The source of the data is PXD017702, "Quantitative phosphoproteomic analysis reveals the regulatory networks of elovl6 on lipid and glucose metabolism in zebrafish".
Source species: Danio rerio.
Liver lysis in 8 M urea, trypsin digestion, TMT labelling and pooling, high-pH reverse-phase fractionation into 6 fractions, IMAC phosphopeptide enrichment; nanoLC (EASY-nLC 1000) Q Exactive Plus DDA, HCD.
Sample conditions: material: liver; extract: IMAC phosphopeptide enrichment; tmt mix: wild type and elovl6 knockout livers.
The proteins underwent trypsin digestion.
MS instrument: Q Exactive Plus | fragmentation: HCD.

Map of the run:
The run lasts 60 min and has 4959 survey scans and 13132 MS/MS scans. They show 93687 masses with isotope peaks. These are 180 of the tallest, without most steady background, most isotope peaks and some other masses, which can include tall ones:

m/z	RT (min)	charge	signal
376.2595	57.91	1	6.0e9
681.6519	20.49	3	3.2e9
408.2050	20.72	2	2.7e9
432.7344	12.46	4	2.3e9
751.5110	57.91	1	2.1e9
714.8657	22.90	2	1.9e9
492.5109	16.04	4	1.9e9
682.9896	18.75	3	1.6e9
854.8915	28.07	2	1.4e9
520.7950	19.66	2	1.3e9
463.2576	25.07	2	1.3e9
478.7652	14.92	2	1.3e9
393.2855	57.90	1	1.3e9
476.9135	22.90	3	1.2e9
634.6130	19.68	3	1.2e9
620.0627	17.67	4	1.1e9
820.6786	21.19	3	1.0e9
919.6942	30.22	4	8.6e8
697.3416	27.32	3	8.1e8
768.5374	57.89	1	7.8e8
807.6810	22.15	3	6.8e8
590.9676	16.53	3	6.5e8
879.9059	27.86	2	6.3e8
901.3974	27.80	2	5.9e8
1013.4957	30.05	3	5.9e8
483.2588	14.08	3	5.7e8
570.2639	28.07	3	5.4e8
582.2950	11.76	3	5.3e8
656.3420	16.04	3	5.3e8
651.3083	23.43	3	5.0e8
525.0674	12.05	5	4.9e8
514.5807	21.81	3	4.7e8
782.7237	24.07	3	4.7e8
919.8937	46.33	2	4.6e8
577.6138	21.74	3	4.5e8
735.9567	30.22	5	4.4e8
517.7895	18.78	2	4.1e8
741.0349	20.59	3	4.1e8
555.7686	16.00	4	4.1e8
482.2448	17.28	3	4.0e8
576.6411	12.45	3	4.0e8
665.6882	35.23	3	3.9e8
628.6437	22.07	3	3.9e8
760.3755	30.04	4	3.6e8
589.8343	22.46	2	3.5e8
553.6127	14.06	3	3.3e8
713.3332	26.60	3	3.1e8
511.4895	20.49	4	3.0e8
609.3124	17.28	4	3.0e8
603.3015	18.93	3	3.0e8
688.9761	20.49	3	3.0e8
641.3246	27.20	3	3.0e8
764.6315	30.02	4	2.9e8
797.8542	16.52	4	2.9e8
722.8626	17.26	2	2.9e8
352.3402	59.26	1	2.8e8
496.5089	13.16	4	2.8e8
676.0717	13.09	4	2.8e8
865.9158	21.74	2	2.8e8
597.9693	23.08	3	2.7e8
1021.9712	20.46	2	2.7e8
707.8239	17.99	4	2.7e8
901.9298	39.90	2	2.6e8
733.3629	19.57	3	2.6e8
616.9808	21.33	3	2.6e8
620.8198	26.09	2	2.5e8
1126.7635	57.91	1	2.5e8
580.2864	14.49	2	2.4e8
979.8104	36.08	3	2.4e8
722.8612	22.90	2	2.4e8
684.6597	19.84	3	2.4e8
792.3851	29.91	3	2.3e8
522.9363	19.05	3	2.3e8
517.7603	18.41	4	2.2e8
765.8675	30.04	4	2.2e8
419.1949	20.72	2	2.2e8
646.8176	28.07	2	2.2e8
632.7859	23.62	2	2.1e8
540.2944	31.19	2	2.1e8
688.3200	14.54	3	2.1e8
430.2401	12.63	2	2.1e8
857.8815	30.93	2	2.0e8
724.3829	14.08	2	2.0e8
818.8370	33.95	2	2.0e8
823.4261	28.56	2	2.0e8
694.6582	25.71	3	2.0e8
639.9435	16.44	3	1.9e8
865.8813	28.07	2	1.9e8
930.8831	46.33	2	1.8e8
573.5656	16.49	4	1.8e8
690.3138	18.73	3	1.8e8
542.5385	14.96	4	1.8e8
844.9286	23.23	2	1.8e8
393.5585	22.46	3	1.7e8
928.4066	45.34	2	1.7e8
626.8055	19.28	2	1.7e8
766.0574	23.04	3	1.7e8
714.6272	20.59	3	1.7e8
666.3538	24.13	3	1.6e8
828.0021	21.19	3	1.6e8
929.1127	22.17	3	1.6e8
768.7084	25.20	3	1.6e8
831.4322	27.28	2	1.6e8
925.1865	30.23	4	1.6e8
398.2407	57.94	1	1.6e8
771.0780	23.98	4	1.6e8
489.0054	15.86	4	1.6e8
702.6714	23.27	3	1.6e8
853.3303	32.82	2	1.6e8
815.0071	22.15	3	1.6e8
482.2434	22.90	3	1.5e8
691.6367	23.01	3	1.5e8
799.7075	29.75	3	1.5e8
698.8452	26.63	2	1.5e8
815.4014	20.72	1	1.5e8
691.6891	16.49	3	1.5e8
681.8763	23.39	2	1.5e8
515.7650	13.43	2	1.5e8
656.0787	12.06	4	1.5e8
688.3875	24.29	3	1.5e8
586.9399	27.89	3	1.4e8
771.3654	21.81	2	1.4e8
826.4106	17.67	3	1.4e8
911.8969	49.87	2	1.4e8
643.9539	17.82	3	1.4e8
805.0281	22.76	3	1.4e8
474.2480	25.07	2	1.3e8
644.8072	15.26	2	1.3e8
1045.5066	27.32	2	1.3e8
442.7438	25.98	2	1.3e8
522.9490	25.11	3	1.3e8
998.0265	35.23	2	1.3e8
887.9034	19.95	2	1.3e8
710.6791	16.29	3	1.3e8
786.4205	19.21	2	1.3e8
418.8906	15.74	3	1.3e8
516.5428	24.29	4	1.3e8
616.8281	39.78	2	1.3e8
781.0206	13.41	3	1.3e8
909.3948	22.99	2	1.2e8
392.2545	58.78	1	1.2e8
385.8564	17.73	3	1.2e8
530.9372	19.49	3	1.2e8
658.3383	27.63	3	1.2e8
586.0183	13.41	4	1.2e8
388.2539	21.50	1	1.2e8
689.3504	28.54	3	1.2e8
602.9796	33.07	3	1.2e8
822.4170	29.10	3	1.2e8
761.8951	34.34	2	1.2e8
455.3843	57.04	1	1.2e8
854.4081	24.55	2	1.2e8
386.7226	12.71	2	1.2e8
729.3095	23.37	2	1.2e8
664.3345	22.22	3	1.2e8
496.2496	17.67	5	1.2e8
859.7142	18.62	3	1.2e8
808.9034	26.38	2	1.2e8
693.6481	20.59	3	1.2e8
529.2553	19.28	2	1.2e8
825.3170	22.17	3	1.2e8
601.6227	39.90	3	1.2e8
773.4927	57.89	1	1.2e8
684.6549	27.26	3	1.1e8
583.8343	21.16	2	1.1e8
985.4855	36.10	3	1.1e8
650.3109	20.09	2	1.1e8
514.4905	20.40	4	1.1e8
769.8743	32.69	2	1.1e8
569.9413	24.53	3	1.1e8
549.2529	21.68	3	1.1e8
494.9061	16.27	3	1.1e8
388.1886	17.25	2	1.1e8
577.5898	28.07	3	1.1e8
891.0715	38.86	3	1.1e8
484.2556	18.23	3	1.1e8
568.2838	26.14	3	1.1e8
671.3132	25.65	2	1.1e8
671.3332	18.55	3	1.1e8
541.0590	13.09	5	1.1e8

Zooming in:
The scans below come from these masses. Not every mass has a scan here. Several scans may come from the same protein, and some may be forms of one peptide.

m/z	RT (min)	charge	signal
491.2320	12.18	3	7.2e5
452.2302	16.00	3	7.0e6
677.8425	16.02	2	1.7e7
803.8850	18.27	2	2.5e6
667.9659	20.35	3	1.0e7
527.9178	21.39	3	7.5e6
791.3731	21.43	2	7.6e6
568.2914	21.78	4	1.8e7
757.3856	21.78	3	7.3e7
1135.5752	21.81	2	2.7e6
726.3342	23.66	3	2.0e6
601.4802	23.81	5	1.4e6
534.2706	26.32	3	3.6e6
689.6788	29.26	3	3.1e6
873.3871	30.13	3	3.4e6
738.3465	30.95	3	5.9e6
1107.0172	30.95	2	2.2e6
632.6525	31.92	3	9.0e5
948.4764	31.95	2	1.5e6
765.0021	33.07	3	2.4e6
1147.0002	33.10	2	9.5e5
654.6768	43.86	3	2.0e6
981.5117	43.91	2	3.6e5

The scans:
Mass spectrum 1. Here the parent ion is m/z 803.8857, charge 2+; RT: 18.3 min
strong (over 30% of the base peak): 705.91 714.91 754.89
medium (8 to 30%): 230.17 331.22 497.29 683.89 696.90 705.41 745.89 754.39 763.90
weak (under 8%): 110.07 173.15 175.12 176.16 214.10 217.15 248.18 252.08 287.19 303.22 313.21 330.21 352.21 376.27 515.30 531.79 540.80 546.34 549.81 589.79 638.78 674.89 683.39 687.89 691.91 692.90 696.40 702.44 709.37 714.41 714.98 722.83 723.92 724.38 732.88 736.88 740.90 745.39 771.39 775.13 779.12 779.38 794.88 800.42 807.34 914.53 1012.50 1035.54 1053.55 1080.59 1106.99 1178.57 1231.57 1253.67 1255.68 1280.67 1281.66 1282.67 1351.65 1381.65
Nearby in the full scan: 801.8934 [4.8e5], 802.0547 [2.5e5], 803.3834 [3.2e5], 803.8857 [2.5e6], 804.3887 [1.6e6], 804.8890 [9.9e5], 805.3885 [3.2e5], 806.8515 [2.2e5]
Fragment matches: no assignments
Ranked matches: no confident match

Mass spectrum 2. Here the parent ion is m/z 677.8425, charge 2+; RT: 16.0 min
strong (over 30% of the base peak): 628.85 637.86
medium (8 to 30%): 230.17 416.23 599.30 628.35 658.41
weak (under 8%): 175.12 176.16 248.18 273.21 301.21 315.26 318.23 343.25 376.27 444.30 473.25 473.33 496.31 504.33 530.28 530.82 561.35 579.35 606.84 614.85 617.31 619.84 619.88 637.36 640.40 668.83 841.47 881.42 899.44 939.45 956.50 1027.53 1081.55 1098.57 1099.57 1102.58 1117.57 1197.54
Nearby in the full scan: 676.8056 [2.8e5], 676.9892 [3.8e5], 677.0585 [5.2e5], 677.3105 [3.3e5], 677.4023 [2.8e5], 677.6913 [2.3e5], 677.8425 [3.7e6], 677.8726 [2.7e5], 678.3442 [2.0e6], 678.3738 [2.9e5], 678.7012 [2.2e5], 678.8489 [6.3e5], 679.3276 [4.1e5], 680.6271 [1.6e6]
Fragment matches: 376.27 y1, 504.33 y2, 561.35 y3, 658.41 y4, 939.45 y7, 301.21 b1, 416.23 b2, 473.25 b3, 530.28 b4, 640.40 y4-H2O, 841.47 y7-H3PO4, 956.50 y8-H3PO4, 599.30 b5-H3PO4, 881.42 b8-H3PO4, 273.21 a1, 628.85 parent-H3PO4++, 668.83 parent-H2O++, 230.17 cleaved tag
Ranked matches:
* [+229.1629]-ADGGS[+79.9663]PGQK[+229.1629], probability 0.99
Protein: AT-rich interactive domain-containing protein 1A (arid1ab, A0A8M9PSC1)

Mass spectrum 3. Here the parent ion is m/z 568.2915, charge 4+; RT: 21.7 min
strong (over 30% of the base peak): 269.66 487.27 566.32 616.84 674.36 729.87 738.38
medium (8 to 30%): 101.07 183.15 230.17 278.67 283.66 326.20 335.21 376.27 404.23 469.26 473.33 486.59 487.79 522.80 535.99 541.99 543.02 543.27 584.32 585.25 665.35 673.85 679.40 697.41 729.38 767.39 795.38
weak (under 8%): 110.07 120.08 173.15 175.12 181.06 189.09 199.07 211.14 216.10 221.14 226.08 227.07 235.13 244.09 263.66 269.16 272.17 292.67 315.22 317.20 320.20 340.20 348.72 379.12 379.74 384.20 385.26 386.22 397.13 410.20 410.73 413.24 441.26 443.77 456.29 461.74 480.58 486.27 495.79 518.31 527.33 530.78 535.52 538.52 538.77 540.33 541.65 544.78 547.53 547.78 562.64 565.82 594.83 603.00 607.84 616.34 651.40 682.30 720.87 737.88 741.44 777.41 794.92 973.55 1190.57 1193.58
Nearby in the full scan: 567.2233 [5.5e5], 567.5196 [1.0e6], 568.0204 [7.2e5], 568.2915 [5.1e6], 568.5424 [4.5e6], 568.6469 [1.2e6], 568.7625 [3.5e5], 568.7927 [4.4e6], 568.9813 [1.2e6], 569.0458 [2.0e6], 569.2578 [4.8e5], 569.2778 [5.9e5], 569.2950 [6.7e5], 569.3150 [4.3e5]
Fragment matches: 376.27 y1, 473.33 y2, 315.22 y3++, 379.74 y4++, 443.77 y5++, 973.55 y6, 522.80 y7++, 566.32 y8++, 616.84 y9++, 674.36 y10++, 738.38 y11++, 794.92 y12++, 562.64 y13+++, 317.20 b1, 404.23 b2, 585.25 b3, 682.30 b4, 795.38 b5, 741.44 y4-NH3, 607.84 y9-H2O++, 665.35 y10-H2O++, 729.38 y11-H2O++, 729.87 y11-NH3++, 386.22 b2-H2O, 487.27 b3-H3PO4, 584.32 b4-H3PO4, 697.41 b5-H3PO4, 767.39 a5, 183.15 PL-CO internal, 189.09 TS internal, 211.14 PL internal, 216.10 SQ internal, 244.09 QD internal, 101.07 imm. Q, 230.17 cleaved tag
Ranked matches:
* [+229.1629]-SST[+79.9663]PLQDTSASQERPK[+229.1629], probability 0.85
* [+229.1629]-SS[+79.9663]TPLQDTSASQERPK[+229.1629], probability 0.15
Too few site-determining ions to place the modification firmly.
Protein: AT-rich interactive domain-containing protein 1A (arid1ab, A0A8M9PSC1)

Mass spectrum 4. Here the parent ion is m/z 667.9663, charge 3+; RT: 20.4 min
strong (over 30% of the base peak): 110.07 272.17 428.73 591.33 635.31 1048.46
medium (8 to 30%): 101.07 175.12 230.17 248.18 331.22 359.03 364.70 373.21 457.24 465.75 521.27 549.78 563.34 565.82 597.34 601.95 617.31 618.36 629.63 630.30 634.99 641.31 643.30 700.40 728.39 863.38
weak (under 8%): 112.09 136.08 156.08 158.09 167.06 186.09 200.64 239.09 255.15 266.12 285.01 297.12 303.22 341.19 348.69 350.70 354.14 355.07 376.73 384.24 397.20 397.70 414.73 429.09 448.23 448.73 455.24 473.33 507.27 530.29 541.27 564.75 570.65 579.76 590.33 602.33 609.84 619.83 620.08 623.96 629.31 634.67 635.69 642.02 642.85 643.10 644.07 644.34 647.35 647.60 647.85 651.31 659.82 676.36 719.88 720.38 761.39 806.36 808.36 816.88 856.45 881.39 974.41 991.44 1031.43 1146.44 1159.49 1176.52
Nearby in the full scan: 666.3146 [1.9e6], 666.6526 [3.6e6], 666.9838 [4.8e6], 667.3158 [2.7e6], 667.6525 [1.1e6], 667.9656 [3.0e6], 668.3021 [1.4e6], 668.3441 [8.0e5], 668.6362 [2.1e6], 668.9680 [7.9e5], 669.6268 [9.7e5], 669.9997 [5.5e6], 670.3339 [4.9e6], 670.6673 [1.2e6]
Fragment matches: 175.12 y1, 272.17 y2, 1146.44 y10, 331.22 b1, 591.33 b3, 728.39 b4, 364.70 b4++, 856.45 b5, 428.73 b5++, 457.24 b6++, 521.27 b7++, 549.78 b8++, 659.82 b10++, 158.09 y1-NH3, 255.15 y2-NH3, 341.19 y3-H3PO4, 455.24 y4-H3PO4, 643.30 y6-H3PO4, 806.36 y7-H3PO4, 863.38 y8-H3PO4, 991.44 y9-H3PO4, 1048.46 y10-H3PO4, 1176.52 y11-H3PO4, 448.23 b6-H2O++, 448.73 b6-NH3++, 541.27 b8-NH3++, 651.31 b10-NH3++, 816.88 b13-H3PO4++, 303.22 a1, 563.34 a3, 700.40 a4, 635.31 parent-H3PO4+++, 186.09 QG internal, 266.12 HQ internal, 101.07 imm. Q, 110.07 imm. H, 112.09 imm. R-NH3, 136.08 imm. Y, 230.17 cleaved tag
Ranked matches:
* [+229.1629]-TPYHQGQGYGMNS[+79.9663]PR, probability 0.99
Protein: AT-rich interactive domain-containing protein 1A (arid1ab, A0A8M9PSC1)

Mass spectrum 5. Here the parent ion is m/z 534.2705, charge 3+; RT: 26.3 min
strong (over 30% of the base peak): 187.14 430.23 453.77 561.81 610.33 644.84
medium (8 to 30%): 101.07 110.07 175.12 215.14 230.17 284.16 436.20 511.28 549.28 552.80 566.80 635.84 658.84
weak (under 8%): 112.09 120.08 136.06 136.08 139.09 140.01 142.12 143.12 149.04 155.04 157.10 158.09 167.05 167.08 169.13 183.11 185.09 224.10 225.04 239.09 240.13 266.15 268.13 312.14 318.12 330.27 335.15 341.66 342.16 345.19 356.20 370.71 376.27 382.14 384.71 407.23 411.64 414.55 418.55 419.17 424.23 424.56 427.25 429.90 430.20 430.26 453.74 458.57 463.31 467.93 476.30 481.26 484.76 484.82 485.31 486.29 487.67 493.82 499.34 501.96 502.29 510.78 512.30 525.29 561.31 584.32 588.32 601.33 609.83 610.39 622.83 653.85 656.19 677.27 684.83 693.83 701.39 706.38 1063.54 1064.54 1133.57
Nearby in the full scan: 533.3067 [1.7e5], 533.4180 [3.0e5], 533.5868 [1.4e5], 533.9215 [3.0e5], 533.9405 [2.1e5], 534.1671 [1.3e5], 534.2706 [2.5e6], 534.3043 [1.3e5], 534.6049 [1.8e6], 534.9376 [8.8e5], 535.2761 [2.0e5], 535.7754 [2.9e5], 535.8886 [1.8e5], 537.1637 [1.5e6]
Fragment matches: no assignments
Ranked matches: unassigned

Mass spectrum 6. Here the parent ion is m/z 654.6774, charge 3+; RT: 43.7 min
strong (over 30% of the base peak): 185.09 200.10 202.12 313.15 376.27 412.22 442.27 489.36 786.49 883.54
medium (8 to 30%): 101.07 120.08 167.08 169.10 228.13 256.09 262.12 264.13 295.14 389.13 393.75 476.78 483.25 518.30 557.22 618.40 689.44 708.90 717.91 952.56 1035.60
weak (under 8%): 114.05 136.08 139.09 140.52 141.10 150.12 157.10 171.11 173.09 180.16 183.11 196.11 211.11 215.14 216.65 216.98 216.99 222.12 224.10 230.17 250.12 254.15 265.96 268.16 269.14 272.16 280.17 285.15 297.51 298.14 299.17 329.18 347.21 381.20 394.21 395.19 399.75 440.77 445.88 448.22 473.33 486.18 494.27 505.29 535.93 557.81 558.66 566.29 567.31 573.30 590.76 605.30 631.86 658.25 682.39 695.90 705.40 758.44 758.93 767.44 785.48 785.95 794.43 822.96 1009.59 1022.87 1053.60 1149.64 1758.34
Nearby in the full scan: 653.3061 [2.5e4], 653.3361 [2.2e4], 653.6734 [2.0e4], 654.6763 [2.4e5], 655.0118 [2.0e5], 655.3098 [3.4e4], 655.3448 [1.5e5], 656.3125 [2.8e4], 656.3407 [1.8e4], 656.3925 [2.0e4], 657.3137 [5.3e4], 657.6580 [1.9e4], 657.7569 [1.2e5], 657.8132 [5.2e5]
Fragment matches: 376.27 y1, 489.36 y2, 618.40 y3, 689.44 y4, 786.49 y5, 393.75 y5++, 883.54 y6, 442.27 y6++, 114.05 b1, 185.09 b2, 313.15 b3, 412.22 b4, 483.25 b5, 952.56 y7-H3PO4, 476.78 y7-H3PO4++, 167.08 b2-H2O, 295.14 b3-H2O, 394.21 b4-H2O, 395.19 b4-NH3, 566.29 b6-H2O, 157.10 a2, 285.15 a3, 141.10 PA-CO internal, 169.10 PA internal, 171.11 VA internal, 173.09 AT internal, 200.10 AQ internal, 215.14 TL internal, 228.13 QV internal, 254.15 VAT-H2O internal, 272.16 VAT internal, 298.14 PAE internal, 299.17 AQV internal, 329.18 TLN internal, 101.07 imm. Q, 230.17 cleaved tag
Ranked matches:
* [+42.0106]-AAQVATLNTS[+79.9663]PPAELK[+229.1629], probability 0.98
Protein: AT-rich interactive domain-containing protein 1A (arid1ab, A0A8M9PSC1)

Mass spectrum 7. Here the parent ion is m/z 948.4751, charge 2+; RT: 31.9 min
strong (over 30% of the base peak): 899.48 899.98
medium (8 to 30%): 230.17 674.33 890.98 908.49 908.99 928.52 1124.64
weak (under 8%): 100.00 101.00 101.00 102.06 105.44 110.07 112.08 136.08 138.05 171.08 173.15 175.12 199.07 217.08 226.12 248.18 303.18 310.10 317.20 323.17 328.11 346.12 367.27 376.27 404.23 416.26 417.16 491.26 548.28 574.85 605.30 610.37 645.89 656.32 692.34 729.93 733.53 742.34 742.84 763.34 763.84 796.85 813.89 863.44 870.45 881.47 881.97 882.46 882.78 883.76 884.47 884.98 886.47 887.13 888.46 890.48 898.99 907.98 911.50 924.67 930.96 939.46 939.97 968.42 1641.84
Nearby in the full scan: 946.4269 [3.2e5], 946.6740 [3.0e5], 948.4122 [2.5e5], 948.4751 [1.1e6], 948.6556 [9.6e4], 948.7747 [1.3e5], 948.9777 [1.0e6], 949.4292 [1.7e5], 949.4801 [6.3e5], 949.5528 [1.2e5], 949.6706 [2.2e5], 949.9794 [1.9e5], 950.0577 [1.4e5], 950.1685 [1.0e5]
Fragment matches: 175.12 y1, 303.18 y3, 416.26 y4, 928.52 y9, 1124.64 y11, 317.20 b1, 404.23 b2, 491.26 b3, 548.28 b4, 605.30 b5, 968.42 b8, 674.33 b6-H3PO4, 870.45 b8-H3PO4, 899.48 parent-H3PO4++, 939.46 parent-H2O++, 939.97 parent-NH3++, 230.17 cleaved tag, 899.98 parent-H3PO4++ isotope
Ranked matches:
* [+229.1629]-SSSGGS[+79.9663]PVPSSQLLGAR, probability 0.99
Protein: non-specific serine/threonine protein kinase (ulk2, X1WEA3)

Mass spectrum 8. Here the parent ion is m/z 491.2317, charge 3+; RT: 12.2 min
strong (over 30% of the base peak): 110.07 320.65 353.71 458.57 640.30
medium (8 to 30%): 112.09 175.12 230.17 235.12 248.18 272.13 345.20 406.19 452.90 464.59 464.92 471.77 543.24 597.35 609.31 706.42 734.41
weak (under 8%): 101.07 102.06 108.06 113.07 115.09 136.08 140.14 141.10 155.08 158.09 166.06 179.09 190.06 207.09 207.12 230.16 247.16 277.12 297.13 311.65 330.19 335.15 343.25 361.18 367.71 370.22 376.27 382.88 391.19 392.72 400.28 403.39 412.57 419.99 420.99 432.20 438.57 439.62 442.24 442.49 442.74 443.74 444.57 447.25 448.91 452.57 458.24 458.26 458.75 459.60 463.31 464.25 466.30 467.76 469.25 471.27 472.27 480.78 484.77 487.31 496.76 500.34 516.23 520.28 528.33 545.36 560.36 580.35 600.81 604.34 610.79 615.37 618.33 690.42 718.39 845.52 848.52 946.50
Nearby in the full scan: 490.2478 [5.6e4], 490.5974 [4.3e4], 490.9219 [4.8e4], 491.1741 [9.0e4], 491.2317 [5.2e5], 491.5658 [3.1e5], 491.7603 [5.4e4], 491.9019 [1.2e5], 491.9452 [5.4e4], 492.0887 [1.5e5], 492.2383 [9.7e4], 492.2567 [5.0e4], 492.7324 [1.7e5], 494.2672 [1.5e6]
Fragment matches: 175.12 y1, 335.15 y2, 406.19 y3, 543.24 y4, 272.13 y4++, 640.30 y5, 320.65 y5++, 343.25 b1, 400.28 b2, 528.33 b3, 158.09 y1-NH3, 516.23 y9-H3PO4++, 597.35 b4-H3PO4, 734.41 b5-H3PO4, 367.71 b5-H3PO4++, 484.77 b7-H3PO4++, 520.28 b8-H3PO4++, 500.34 a3, 458.57 parent-H3PO4+++, 207.12 HP-CO internal, 235.12 HP internal, 101.07 imm. Q, 110.07 imm. H, 112.09 imm. R-NH3, 230.17 cleaved tag
Ranked matches:
* [+229.1629]-LGQS[+79.9663]HPHAC[+57.0215]R, probability 0.99
Protein: non-specific serine/threonine protein kinase (trpm6, A0A8M9Q2T2)

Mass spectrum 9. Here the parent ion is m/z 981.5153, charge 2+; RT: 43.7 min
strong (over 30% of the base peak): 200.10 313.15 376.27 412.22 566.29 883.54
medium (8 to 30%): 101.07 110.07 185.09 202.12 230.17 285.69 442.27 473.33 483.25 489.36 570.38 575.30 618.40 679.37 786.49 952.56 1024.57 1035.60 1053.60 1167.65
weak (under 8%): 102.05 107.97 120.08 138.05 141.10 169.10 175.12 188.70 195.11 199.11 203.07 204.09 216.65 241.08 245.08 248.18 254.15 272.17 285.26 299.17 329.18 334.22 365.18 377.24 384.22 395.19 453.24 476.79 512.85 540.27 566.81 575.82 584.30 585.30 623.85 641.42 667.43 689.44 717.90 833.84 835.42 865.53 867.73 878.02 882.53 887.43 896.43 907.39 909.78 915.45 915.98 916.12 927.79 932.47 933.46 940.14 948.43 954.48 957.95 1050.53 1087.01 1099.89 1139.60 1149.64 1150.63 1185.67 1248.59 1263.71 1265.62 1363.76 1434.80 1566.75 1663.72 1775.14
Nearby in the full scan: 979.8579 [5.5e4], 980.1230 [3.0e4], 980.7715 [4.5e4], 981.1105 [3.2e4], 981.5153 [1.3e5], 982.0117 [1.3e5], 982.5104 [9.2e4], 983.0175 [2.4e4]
Same neutral mass as scan 6, in a different charge state and at about the same time. Recurring here: that scan's b4, b5, y1, y2, y3, y4, y5 and y6.
Fragment matches: 376.27 y1, 489.36 y2, 618.40 y3, 689.44 y4, 786.49 y5, 883.54 y6, 1050.53 y7, 1265.62 y9, 185.09 b2, 313.15 b3, 412.22 b4, 483.25 b5, 584.30 b6, 865.53 y6-H2O, 952.56 y7-H3PO4, 1053.60 y8-H3PO4, 1167.65 y9-H3PO4, 1248.59 y9-NH3, 915.98 y15-H2O++, 395.19 b4-NH3, 566.29 b6-H2O, 679.37 b7-H2O, 384.22 a4, 141.10 PA-CO internal, 169.10 PA internal, 195.11 PP internal, 200.10 AQ internal, 299.17 AQV internal, 329.18 TLN internal, 101.07 imm. Q, 102.05 imm. E, 230.17 cleaved tag
Ranked matches:
* [+42.0106]-AAQVATLNTS[+79.9663]PPAELK[+229.1629], probability 0.99
Protein: AT-rich interactive domain-containing protein 1A (arid1ab, A0A8M9PSC1)

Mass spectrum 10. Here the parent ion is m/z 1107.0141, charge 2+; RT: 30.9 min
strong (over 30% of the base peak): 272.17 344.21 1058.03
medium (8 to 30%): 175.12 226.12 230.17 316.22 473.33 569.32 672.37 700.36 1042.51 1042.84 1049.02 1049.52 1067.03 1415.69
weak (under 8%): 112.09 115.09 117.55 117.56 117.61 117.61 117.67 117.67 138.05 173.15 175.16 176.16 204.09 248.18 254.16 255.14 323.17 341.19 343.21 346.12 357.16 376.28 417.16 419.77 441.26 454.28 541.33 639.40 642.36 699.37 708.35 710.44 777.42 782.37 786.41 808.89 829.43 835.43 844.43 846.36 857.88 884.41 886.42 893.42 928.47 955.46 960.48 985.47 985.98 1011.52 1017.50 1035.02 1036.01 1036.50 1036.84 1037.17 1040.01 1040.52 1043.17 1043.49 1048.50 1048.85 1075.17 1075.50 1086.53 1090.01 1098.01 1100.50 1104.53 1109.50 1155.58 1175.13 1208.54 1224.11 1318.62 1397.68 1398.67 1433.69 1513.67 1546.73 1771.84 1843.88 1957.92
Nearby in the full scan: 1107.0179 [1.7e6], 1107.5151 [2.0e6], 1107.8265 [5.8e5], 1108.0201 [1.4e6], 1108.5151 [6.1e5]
Fragment matches: 175.12 y1, 272.17 y2, 1109.50 y10, 1513.67 y14, 344.21 b1, 441.26 b2, 569.32 b3, 700.36 b4, 960.48 b6, 1017.50 b7, 1104.53 b8, 254.16 y2-H2O, 255.14 y2-NH3, 341.19 y3-H3PO4, 454.28 y4-H3PO4, 642.36 y6-H3PO4, 786.41 y8-H3PO4, 1011.52 y10-H3PO4, 1155.58 y12-H3PO4, 1415.69 y14-H3PO4, 708.35 y14-H3PO4++, 1546.73 y15-H3PO4, 1771.84 y17-H3PO4, 886.42 y17-H3PO4++, 1086.53 b8-H2O, 1398.67 b11-H2O, 1843.88 b16-H3PO4, 316.22 a1, 541.33 a3, 672.37 a4, 1058.03 parent-H3PO4++, 1098.01 parent-H2O++, 226.12 PQ internal, 357.16 PQM internal, 112.09 imm. R-NH3, 230.17 cleaved tag
Ranked matches:
* [+229.1629]-NPQMPYGSPQSGSTLS[+79.9663]PR, probability 0.98
Protein: AT-rich interactive domain-containing protein 1A (arid1ab, A0A8M9PSC1)

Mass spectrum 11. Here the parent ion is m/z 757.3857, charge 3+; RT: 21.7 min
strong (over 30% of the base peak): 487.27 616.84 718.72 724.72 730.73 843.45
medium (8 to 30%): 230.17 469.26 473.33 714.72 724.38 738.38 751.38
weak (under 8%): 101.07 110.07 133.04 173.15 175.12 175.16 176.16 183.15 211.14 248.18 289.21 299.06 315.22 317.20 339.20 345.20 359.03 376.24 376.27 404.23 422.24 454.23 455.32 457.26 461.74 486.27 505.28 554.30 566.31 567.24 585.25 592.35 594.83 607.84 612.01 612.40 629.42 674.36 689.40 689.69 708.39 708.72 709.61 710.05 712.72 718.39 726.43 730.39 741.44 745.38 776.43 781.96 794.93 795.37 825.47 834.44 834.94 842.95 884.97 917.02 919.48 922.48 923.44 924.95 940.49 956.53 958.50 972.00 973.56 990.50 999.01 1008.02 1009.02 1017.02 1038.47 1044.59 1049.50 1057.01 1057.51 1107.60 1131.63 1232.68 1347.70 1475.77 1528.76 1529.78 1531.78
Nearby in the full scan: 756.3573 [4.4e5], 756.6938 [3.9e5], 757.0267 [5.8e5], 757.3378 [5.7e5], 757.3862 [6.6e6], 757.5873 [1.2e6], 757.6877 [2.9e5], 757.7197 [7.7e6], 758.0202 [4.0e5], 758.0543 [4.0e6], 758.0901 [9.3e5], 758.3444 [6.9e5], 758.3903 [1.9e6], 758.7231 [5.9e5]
The same neutral mass as scan 3, at another charge and at about the same time. Recurring here: scan 3's y2, y3++, y6, y8++, y9++, y10++, y11++ and y12++.
Fragment matches: 376.27 y1, 473.33 y2, 629.42 y3, 315.22 y3++, 973.56 y6, 1044.59 y7, 1131.63 y8, 566.31 y8++, 1232.68 y9, 616.84 y9++, 1347.70 y10, 674.36 y10++, 1475.77 y11, 738.38 y11++, 794.93 y12++, 843.45 y13++, 317.20 b1, 404.23 b2, 585.25 b3, 923.44 b6, 1038.47 b7, 455.32 y2-H2O, 612.40 y3-NH3, 741.44 y4-NH3, 956.53 y6-NH3, 607.84 y9-H2O++, 834.44 y13-H2O++, 834.94 y13-NH3++, 884.97 y14-H3PO4++, 924.95 y14-H2O++, 487.27 b3-H3PO4, 567.24 b3-H2O, 825.47 b6-H3PO4, 940.49 b7-H3PO4, 289.21 a1, 376.24 a2, 724.72 parent-H3PO4+++, 751.38 parent-H2O+++, 183.15 PL-CO internal, 211.14 PL internal, 339.20 PLQ internal, 454.23 PLQD internal, 101.07 imm. Q, 230.17 cleaved tag
Ranked matches:
* [+229.1629]-SST[+79.9663]PLQDTSASQERPK[+229.1629], probability 0.99
Protein: AT-rich interactive domain-containing protein 1A (arid1ab, A0A8M9PSC1)

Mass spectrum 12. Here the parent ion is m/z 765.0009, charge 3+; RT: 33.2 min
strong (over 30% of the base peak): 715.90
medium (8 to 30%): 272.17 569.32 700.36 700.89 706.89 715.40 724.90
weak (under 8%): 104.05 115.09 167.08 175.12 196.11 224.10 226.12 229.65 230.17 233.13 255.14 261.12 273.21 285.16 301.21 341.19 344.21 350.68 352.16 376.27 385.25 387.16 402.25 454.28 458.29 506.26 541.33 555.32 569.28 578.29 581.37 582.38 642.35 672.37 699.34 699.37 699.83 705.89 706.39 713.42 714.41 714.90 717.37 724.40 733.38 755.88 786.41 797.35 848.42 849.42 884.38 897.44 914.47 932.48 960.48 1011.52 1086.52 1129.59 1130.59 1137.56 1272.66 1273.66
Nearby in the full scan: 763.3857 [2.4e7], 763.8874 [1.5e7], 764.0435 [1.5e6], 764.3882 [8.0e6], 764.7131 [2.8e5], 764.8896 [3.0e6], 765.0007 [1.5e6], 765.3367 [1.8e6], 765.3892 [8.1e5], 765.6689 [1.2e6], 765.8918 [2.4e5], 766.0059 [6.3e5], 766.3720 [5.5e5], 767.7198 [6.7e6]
Compared with scan 10, the neutral mass is about 79.97 Da heavier. Recurring here: scan 10's b1, b3, b4, b6, y1 and y2.
Fragment matches: 175.12 y1, 272.17 y2, 797.35 y7, 884.38 y8, 344.21 b1, 569.32 b3, 700.36 b4, 960.48 b6, 255.14 y2-NH3, 341.19 y3-H3PO4, 454.28 y4-H3PO4, 555.32 y5-H3PO4, 642.35 y6-H3PO4, 699.37 y7-H3PO4, 786.41 y8-H3PO4, 914.47 y9-H3PO4, 1011.52 y10-H3PO4, 506.26 y10-H3PO4++, 1086.52 b8-H3PO4, 541.33 a3, 672.37 a4, 932.48 a6, 104.05 imm. M, 230.17 cleaved tag
Ranked matches:
* [+229.1629]-NPQMPYGS[+79.9663]PQSGSTLS[+79.9663]PR, probability 0.98
Protein: AT-rich interactive domain-containing protein 1A (arid1ab, A0A8M9PSC1)

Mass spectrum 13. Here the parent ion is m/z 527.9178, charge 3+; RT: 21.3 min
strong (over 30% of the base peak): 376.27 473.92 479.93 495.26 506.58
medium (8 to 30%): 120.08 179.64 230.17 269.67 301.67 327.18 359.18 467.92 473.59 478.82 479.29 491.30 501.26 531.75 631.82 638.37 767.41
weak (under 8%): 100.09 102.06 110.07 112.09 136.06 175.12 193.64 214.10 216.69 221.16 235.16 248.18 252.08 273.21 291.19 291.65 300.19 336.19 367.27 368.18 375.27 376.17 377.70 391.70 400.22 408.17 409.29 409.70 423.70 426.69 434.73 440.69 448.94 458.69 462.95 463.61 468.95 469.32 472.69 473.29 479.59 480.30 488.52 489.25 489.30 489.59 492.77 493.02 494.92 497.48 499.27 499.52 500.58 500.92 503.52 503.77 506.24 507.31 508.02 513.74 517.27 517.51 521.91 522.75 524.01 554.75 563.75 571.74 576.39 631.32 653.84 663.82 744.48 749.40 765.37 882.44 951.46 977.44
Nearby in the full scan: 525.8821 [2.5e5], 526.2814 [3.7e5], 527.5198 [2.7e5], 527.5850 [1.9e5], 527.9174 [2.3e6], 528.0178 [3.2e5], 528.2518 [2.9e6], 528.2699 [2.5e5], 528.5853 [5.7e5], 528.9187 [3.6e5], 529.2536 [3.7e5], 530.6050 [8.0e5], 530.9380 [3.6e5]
Fragment matches: 376.27 y1, 491.30 y2, 638.37 y3, 767.41 y4, 882.44 y5, 193.64 b1++, 408.17 b4++, 472.69 b5++, 473.29 y2-H2O, 749.40 y4-H2O, 951.46 y6-H3PO4, 301.67 b3-H3PO4++, 359.18 b4-H3PO4++, 423.70 b5-H3PO4++, 554.75 b7-H3PO4++, 495.26 parent-H3PO4+++, 506.58 parent-CH4SO+++, 521.91 parent-H2O+++, 102.06 imm. E, 112.09 imm. R-NH3, 120.08 imm. F, 230.17 cleaved tag
Ranked matches:
* [+229.1629]-RM[+15.9949]S[+79.9663]DEFDK[+229.1629], probability 0.99
Protein: BCL2 associated agonist of cell death b isoform X1 (badb, A0AC58G053)

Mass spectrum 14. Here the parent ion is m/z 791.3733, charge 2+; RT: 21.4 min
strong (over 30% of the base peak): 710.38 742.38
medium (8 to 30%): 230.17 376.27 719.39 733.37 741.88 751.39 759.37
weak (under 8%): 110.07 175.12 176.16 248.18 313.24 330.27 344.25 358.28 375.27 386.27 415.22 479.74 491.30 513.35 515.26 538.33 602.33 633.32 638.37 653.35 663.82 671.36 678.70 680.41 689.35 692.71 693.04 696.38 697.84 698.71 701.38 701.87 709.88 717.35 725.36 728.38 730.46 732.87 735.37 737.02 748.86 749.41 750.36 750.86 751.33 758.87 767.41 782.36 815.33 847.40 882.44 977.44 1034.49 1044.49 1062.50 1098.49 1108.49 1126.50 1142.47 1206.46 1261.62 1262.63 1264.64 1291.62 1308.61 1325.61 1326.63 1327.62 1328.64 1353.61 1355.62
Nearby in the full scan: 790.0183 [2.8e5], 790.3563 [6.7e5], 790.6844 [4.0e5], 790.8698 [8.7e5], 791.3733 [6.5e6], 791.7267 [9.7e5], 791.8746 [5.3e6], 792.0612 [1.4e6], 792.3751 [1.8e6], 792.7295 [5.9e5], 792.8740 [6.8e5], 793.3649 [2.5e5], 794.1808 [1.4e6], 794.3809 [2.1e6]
The same neutral mass as scan 13, at another charge and at about the same time. The peaks in common include that scan's y1, y2, y3, y4 and y5.
Fragment matches: 376.27 y1, 491.30 y2, 638.37 y3, 767.41 y4, 882.44 y5, 386.27 b1, 815.33 b4, 1206.46 b7, 1098.49 y7-H3PO4, 602.33 b3-H3PO4, 717.35 b4-H3PO4, 751.33 b4-CH4SO, 1108.49 b7-H3PO4, 1142.47 b7-CH4SO, 358.28 a1, 742.38 parent-H3PO4++, 759.37 parent-CH4SO++, 782.36 parent-H2O++, 230.17 cleaved tag
Ranked matches:
* [+229.1629]-RM[+15.9949]S[+79.9663]DEFDK[+229.1629], probability 0.99
Protein: BCL2 associated agonist of cell death b isoform X1 (badb, A0AC58G053)

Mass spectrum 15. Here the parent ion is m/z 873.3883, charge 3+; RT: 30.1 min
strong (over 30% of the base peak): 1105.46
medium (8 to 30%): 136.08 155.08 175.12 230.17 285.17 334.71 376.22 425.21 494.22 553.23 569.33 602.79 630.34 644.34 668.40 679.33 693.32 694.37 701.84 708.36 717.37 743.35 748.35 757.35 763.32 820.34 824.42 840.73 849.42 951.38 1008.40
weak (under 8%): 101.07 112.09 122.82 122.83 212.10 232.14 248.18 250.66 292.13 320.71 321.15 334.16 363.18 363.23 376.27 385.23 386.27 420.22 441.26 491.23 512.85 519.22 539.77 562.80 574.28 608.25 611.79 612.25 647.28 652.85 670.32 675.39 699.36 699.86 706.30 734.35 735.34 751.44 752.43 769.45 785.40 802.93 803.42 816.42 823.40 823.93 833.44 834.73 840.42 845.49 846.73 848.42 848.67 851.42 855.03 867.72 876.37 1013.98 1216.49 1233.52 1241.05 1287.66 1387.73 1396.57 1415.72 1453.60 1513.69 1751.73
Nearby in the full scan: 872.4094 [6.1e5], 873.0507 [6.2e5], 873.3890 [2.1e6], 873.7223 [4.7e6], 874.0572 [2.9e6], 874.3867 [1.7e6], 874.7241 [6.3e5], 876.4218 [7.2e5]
Fragment matches: 175.12 y1, 232.14 y2, 363.18 y3, 494.22 y4, 706.30 y6, 763.32 y7, 820.34 y8, 951.38 y9, 1008.40 y10, 1105.46 y11, 553.23 y11++, 1233.52 y12, 1396.57 y13, 1453.60 y14, 1751.73 y17, 876.37 y17++, 386.27 b1, 250.66 b2++, 334.16 b3++, 539.77 b7++, 611.79 b9++, 693.32 b10++, 1513.69 b11, 757.35 b11++, 1216.49 y12-NH3, 608.25 y12-H2O++, 569.33 b3-H3PO4, 285.17 b3-H3PO4++, 668.40 b4-H3PO4, 334.71 b4-H3PO4++, 769.45 b5-H3PO4, 849.42 b5-H2O, 385.23 b5-H3PO4++, 425.21 b5-H2O++, 574.28 b8-H2O++, 562.80 b9-H3PO4++, 602.79 b9-H2O++, 1287.66 b10-H3PO4, 644.34 b10-H3PO4++, 1415.72 b11-H3PO4, 708.36 b11-H3PO4++, 748.35 b11-H2O++, 785.40 b13-H3PO4++, 1013.98 b18-H3PO4++, 840.73 parent-H3PO4+++, 867.72 parent-NH3+++, 155.08 PG internal, 212.10 PN internal, 292.13 YQ internal, 519.22 PNSGY internal, 647.28 PNSGYQ internal, 101.07 imm. Q, 112.09 imm. R-NH3, 136.08 imm. Y, 230.17 cleaved tag
Ranked matches:
* [+229.1629]-RNS[+79.9663]VTPNSGYQPGMGGPDMMGR, probability 0.99
Protein: AT-rich interactive domain-containing protein 1A (arid1ab, A0A8M9PSC1)

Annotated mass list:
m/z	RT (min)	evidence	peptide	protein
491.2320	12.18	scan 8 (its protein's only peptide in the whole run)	[+229.1629]-LGQS[+79.9663]HPHAC[+57.0215]R	trpm6 (rests on one peptide)
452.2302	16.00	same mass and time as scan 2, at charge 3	[+229.1629]-ADGGS[+79.9663]PGQK[+229.1629]	arid1ab
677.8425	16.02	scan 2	[+229.1629]-ADGGS[+79.9663]PGQK[+229.1629]	arid1ab
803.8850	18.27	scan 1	unknown	-
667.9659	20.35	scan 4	[+229.1629]-TPYHQGQGYGMNS[+79.9663]PR	arid1ab
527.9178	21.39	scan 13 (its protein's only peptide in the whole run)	[+229.1629]-RM[+15.9949]S[+79.9663]DEFDK[+229.1629]	badb (rests on one peptide)
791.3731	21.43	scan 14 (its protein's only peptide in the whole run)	[+229.1629]-RM[+15.9949]S[+79.9663]DEFDK[+229.1629]	badb (rests on one peptide)
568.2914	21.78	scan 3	[+229.1629]-SST[+79.9663]PLQDTSASQERPK[+229.1629] (site uncertain)	arid1ab
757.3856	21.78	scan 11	[+229.1629]-SST[+79.9663]PLQDTSASQERPK[+229.1629]	arid1ab
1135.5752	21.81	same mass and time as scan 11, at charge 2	[+229.1629]-SST[+79.9663]PLQDTSASQERPK[+229.1629]	arid1ab
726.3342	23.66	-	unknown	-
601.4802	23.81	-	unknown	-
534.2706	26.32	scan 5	unknown	-
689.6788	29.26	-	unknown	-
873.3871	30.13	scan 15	[+229.1629]-RNS[+79.9663]VTPNSGYQPGMGGPDMMGR	arid1ab
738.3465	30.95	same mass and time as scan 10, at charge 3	[+229.1629]-NPQMPYGSPQSGSTLS[+79.9663]PR	arid1ab
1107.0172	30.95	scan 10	[+229.1629]-NPQMPYGSPQSGSTLS[+79.9663]PR	arid1ab
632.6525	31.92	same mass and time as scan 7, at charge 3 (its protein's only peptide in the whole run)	[+229.1629]-SSSGGS[+79.9663]PVPSSQLLGAR	ulk2 (rests on one peptide)
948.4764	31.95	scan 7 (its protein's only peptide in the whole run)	[+229.1629]-SSSGGS[+79.9663]PVPSSQLLGAR	ulk2 (rests on one peptide)
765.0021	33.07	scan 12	[+229.1629]-NPQMPYGS[+79.9663]PQSGSTLS[+79.9663]PR	arid1ab
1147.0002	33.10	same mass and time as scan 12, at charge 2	[+229.1629]-NPQMPYGS[+79.9663]PQSGSTLS[+79.9663]PR	arid1ab
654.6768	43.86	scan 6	[+42.0106]-AAQVATLNTS[+79.9663]PPAELK[+229.1629]	arid1ab
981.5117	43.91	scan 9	[+42.0106]-AAQVATLNTS[+79.9663]PPAELK[+229.1629]	arid1ab

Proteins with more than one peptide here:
- Scans 2, 3, 4, 6, 9, 10, 11, 12 and 15: 6 peptides of AT-rich interactive domain-containing protein 1A (arid1ab, A0A8M9PSC1). These scans cover residues 2-17, 41-49, 169-183, 715-732, 1150-1171 and 1741-1756 of its 2261 residues.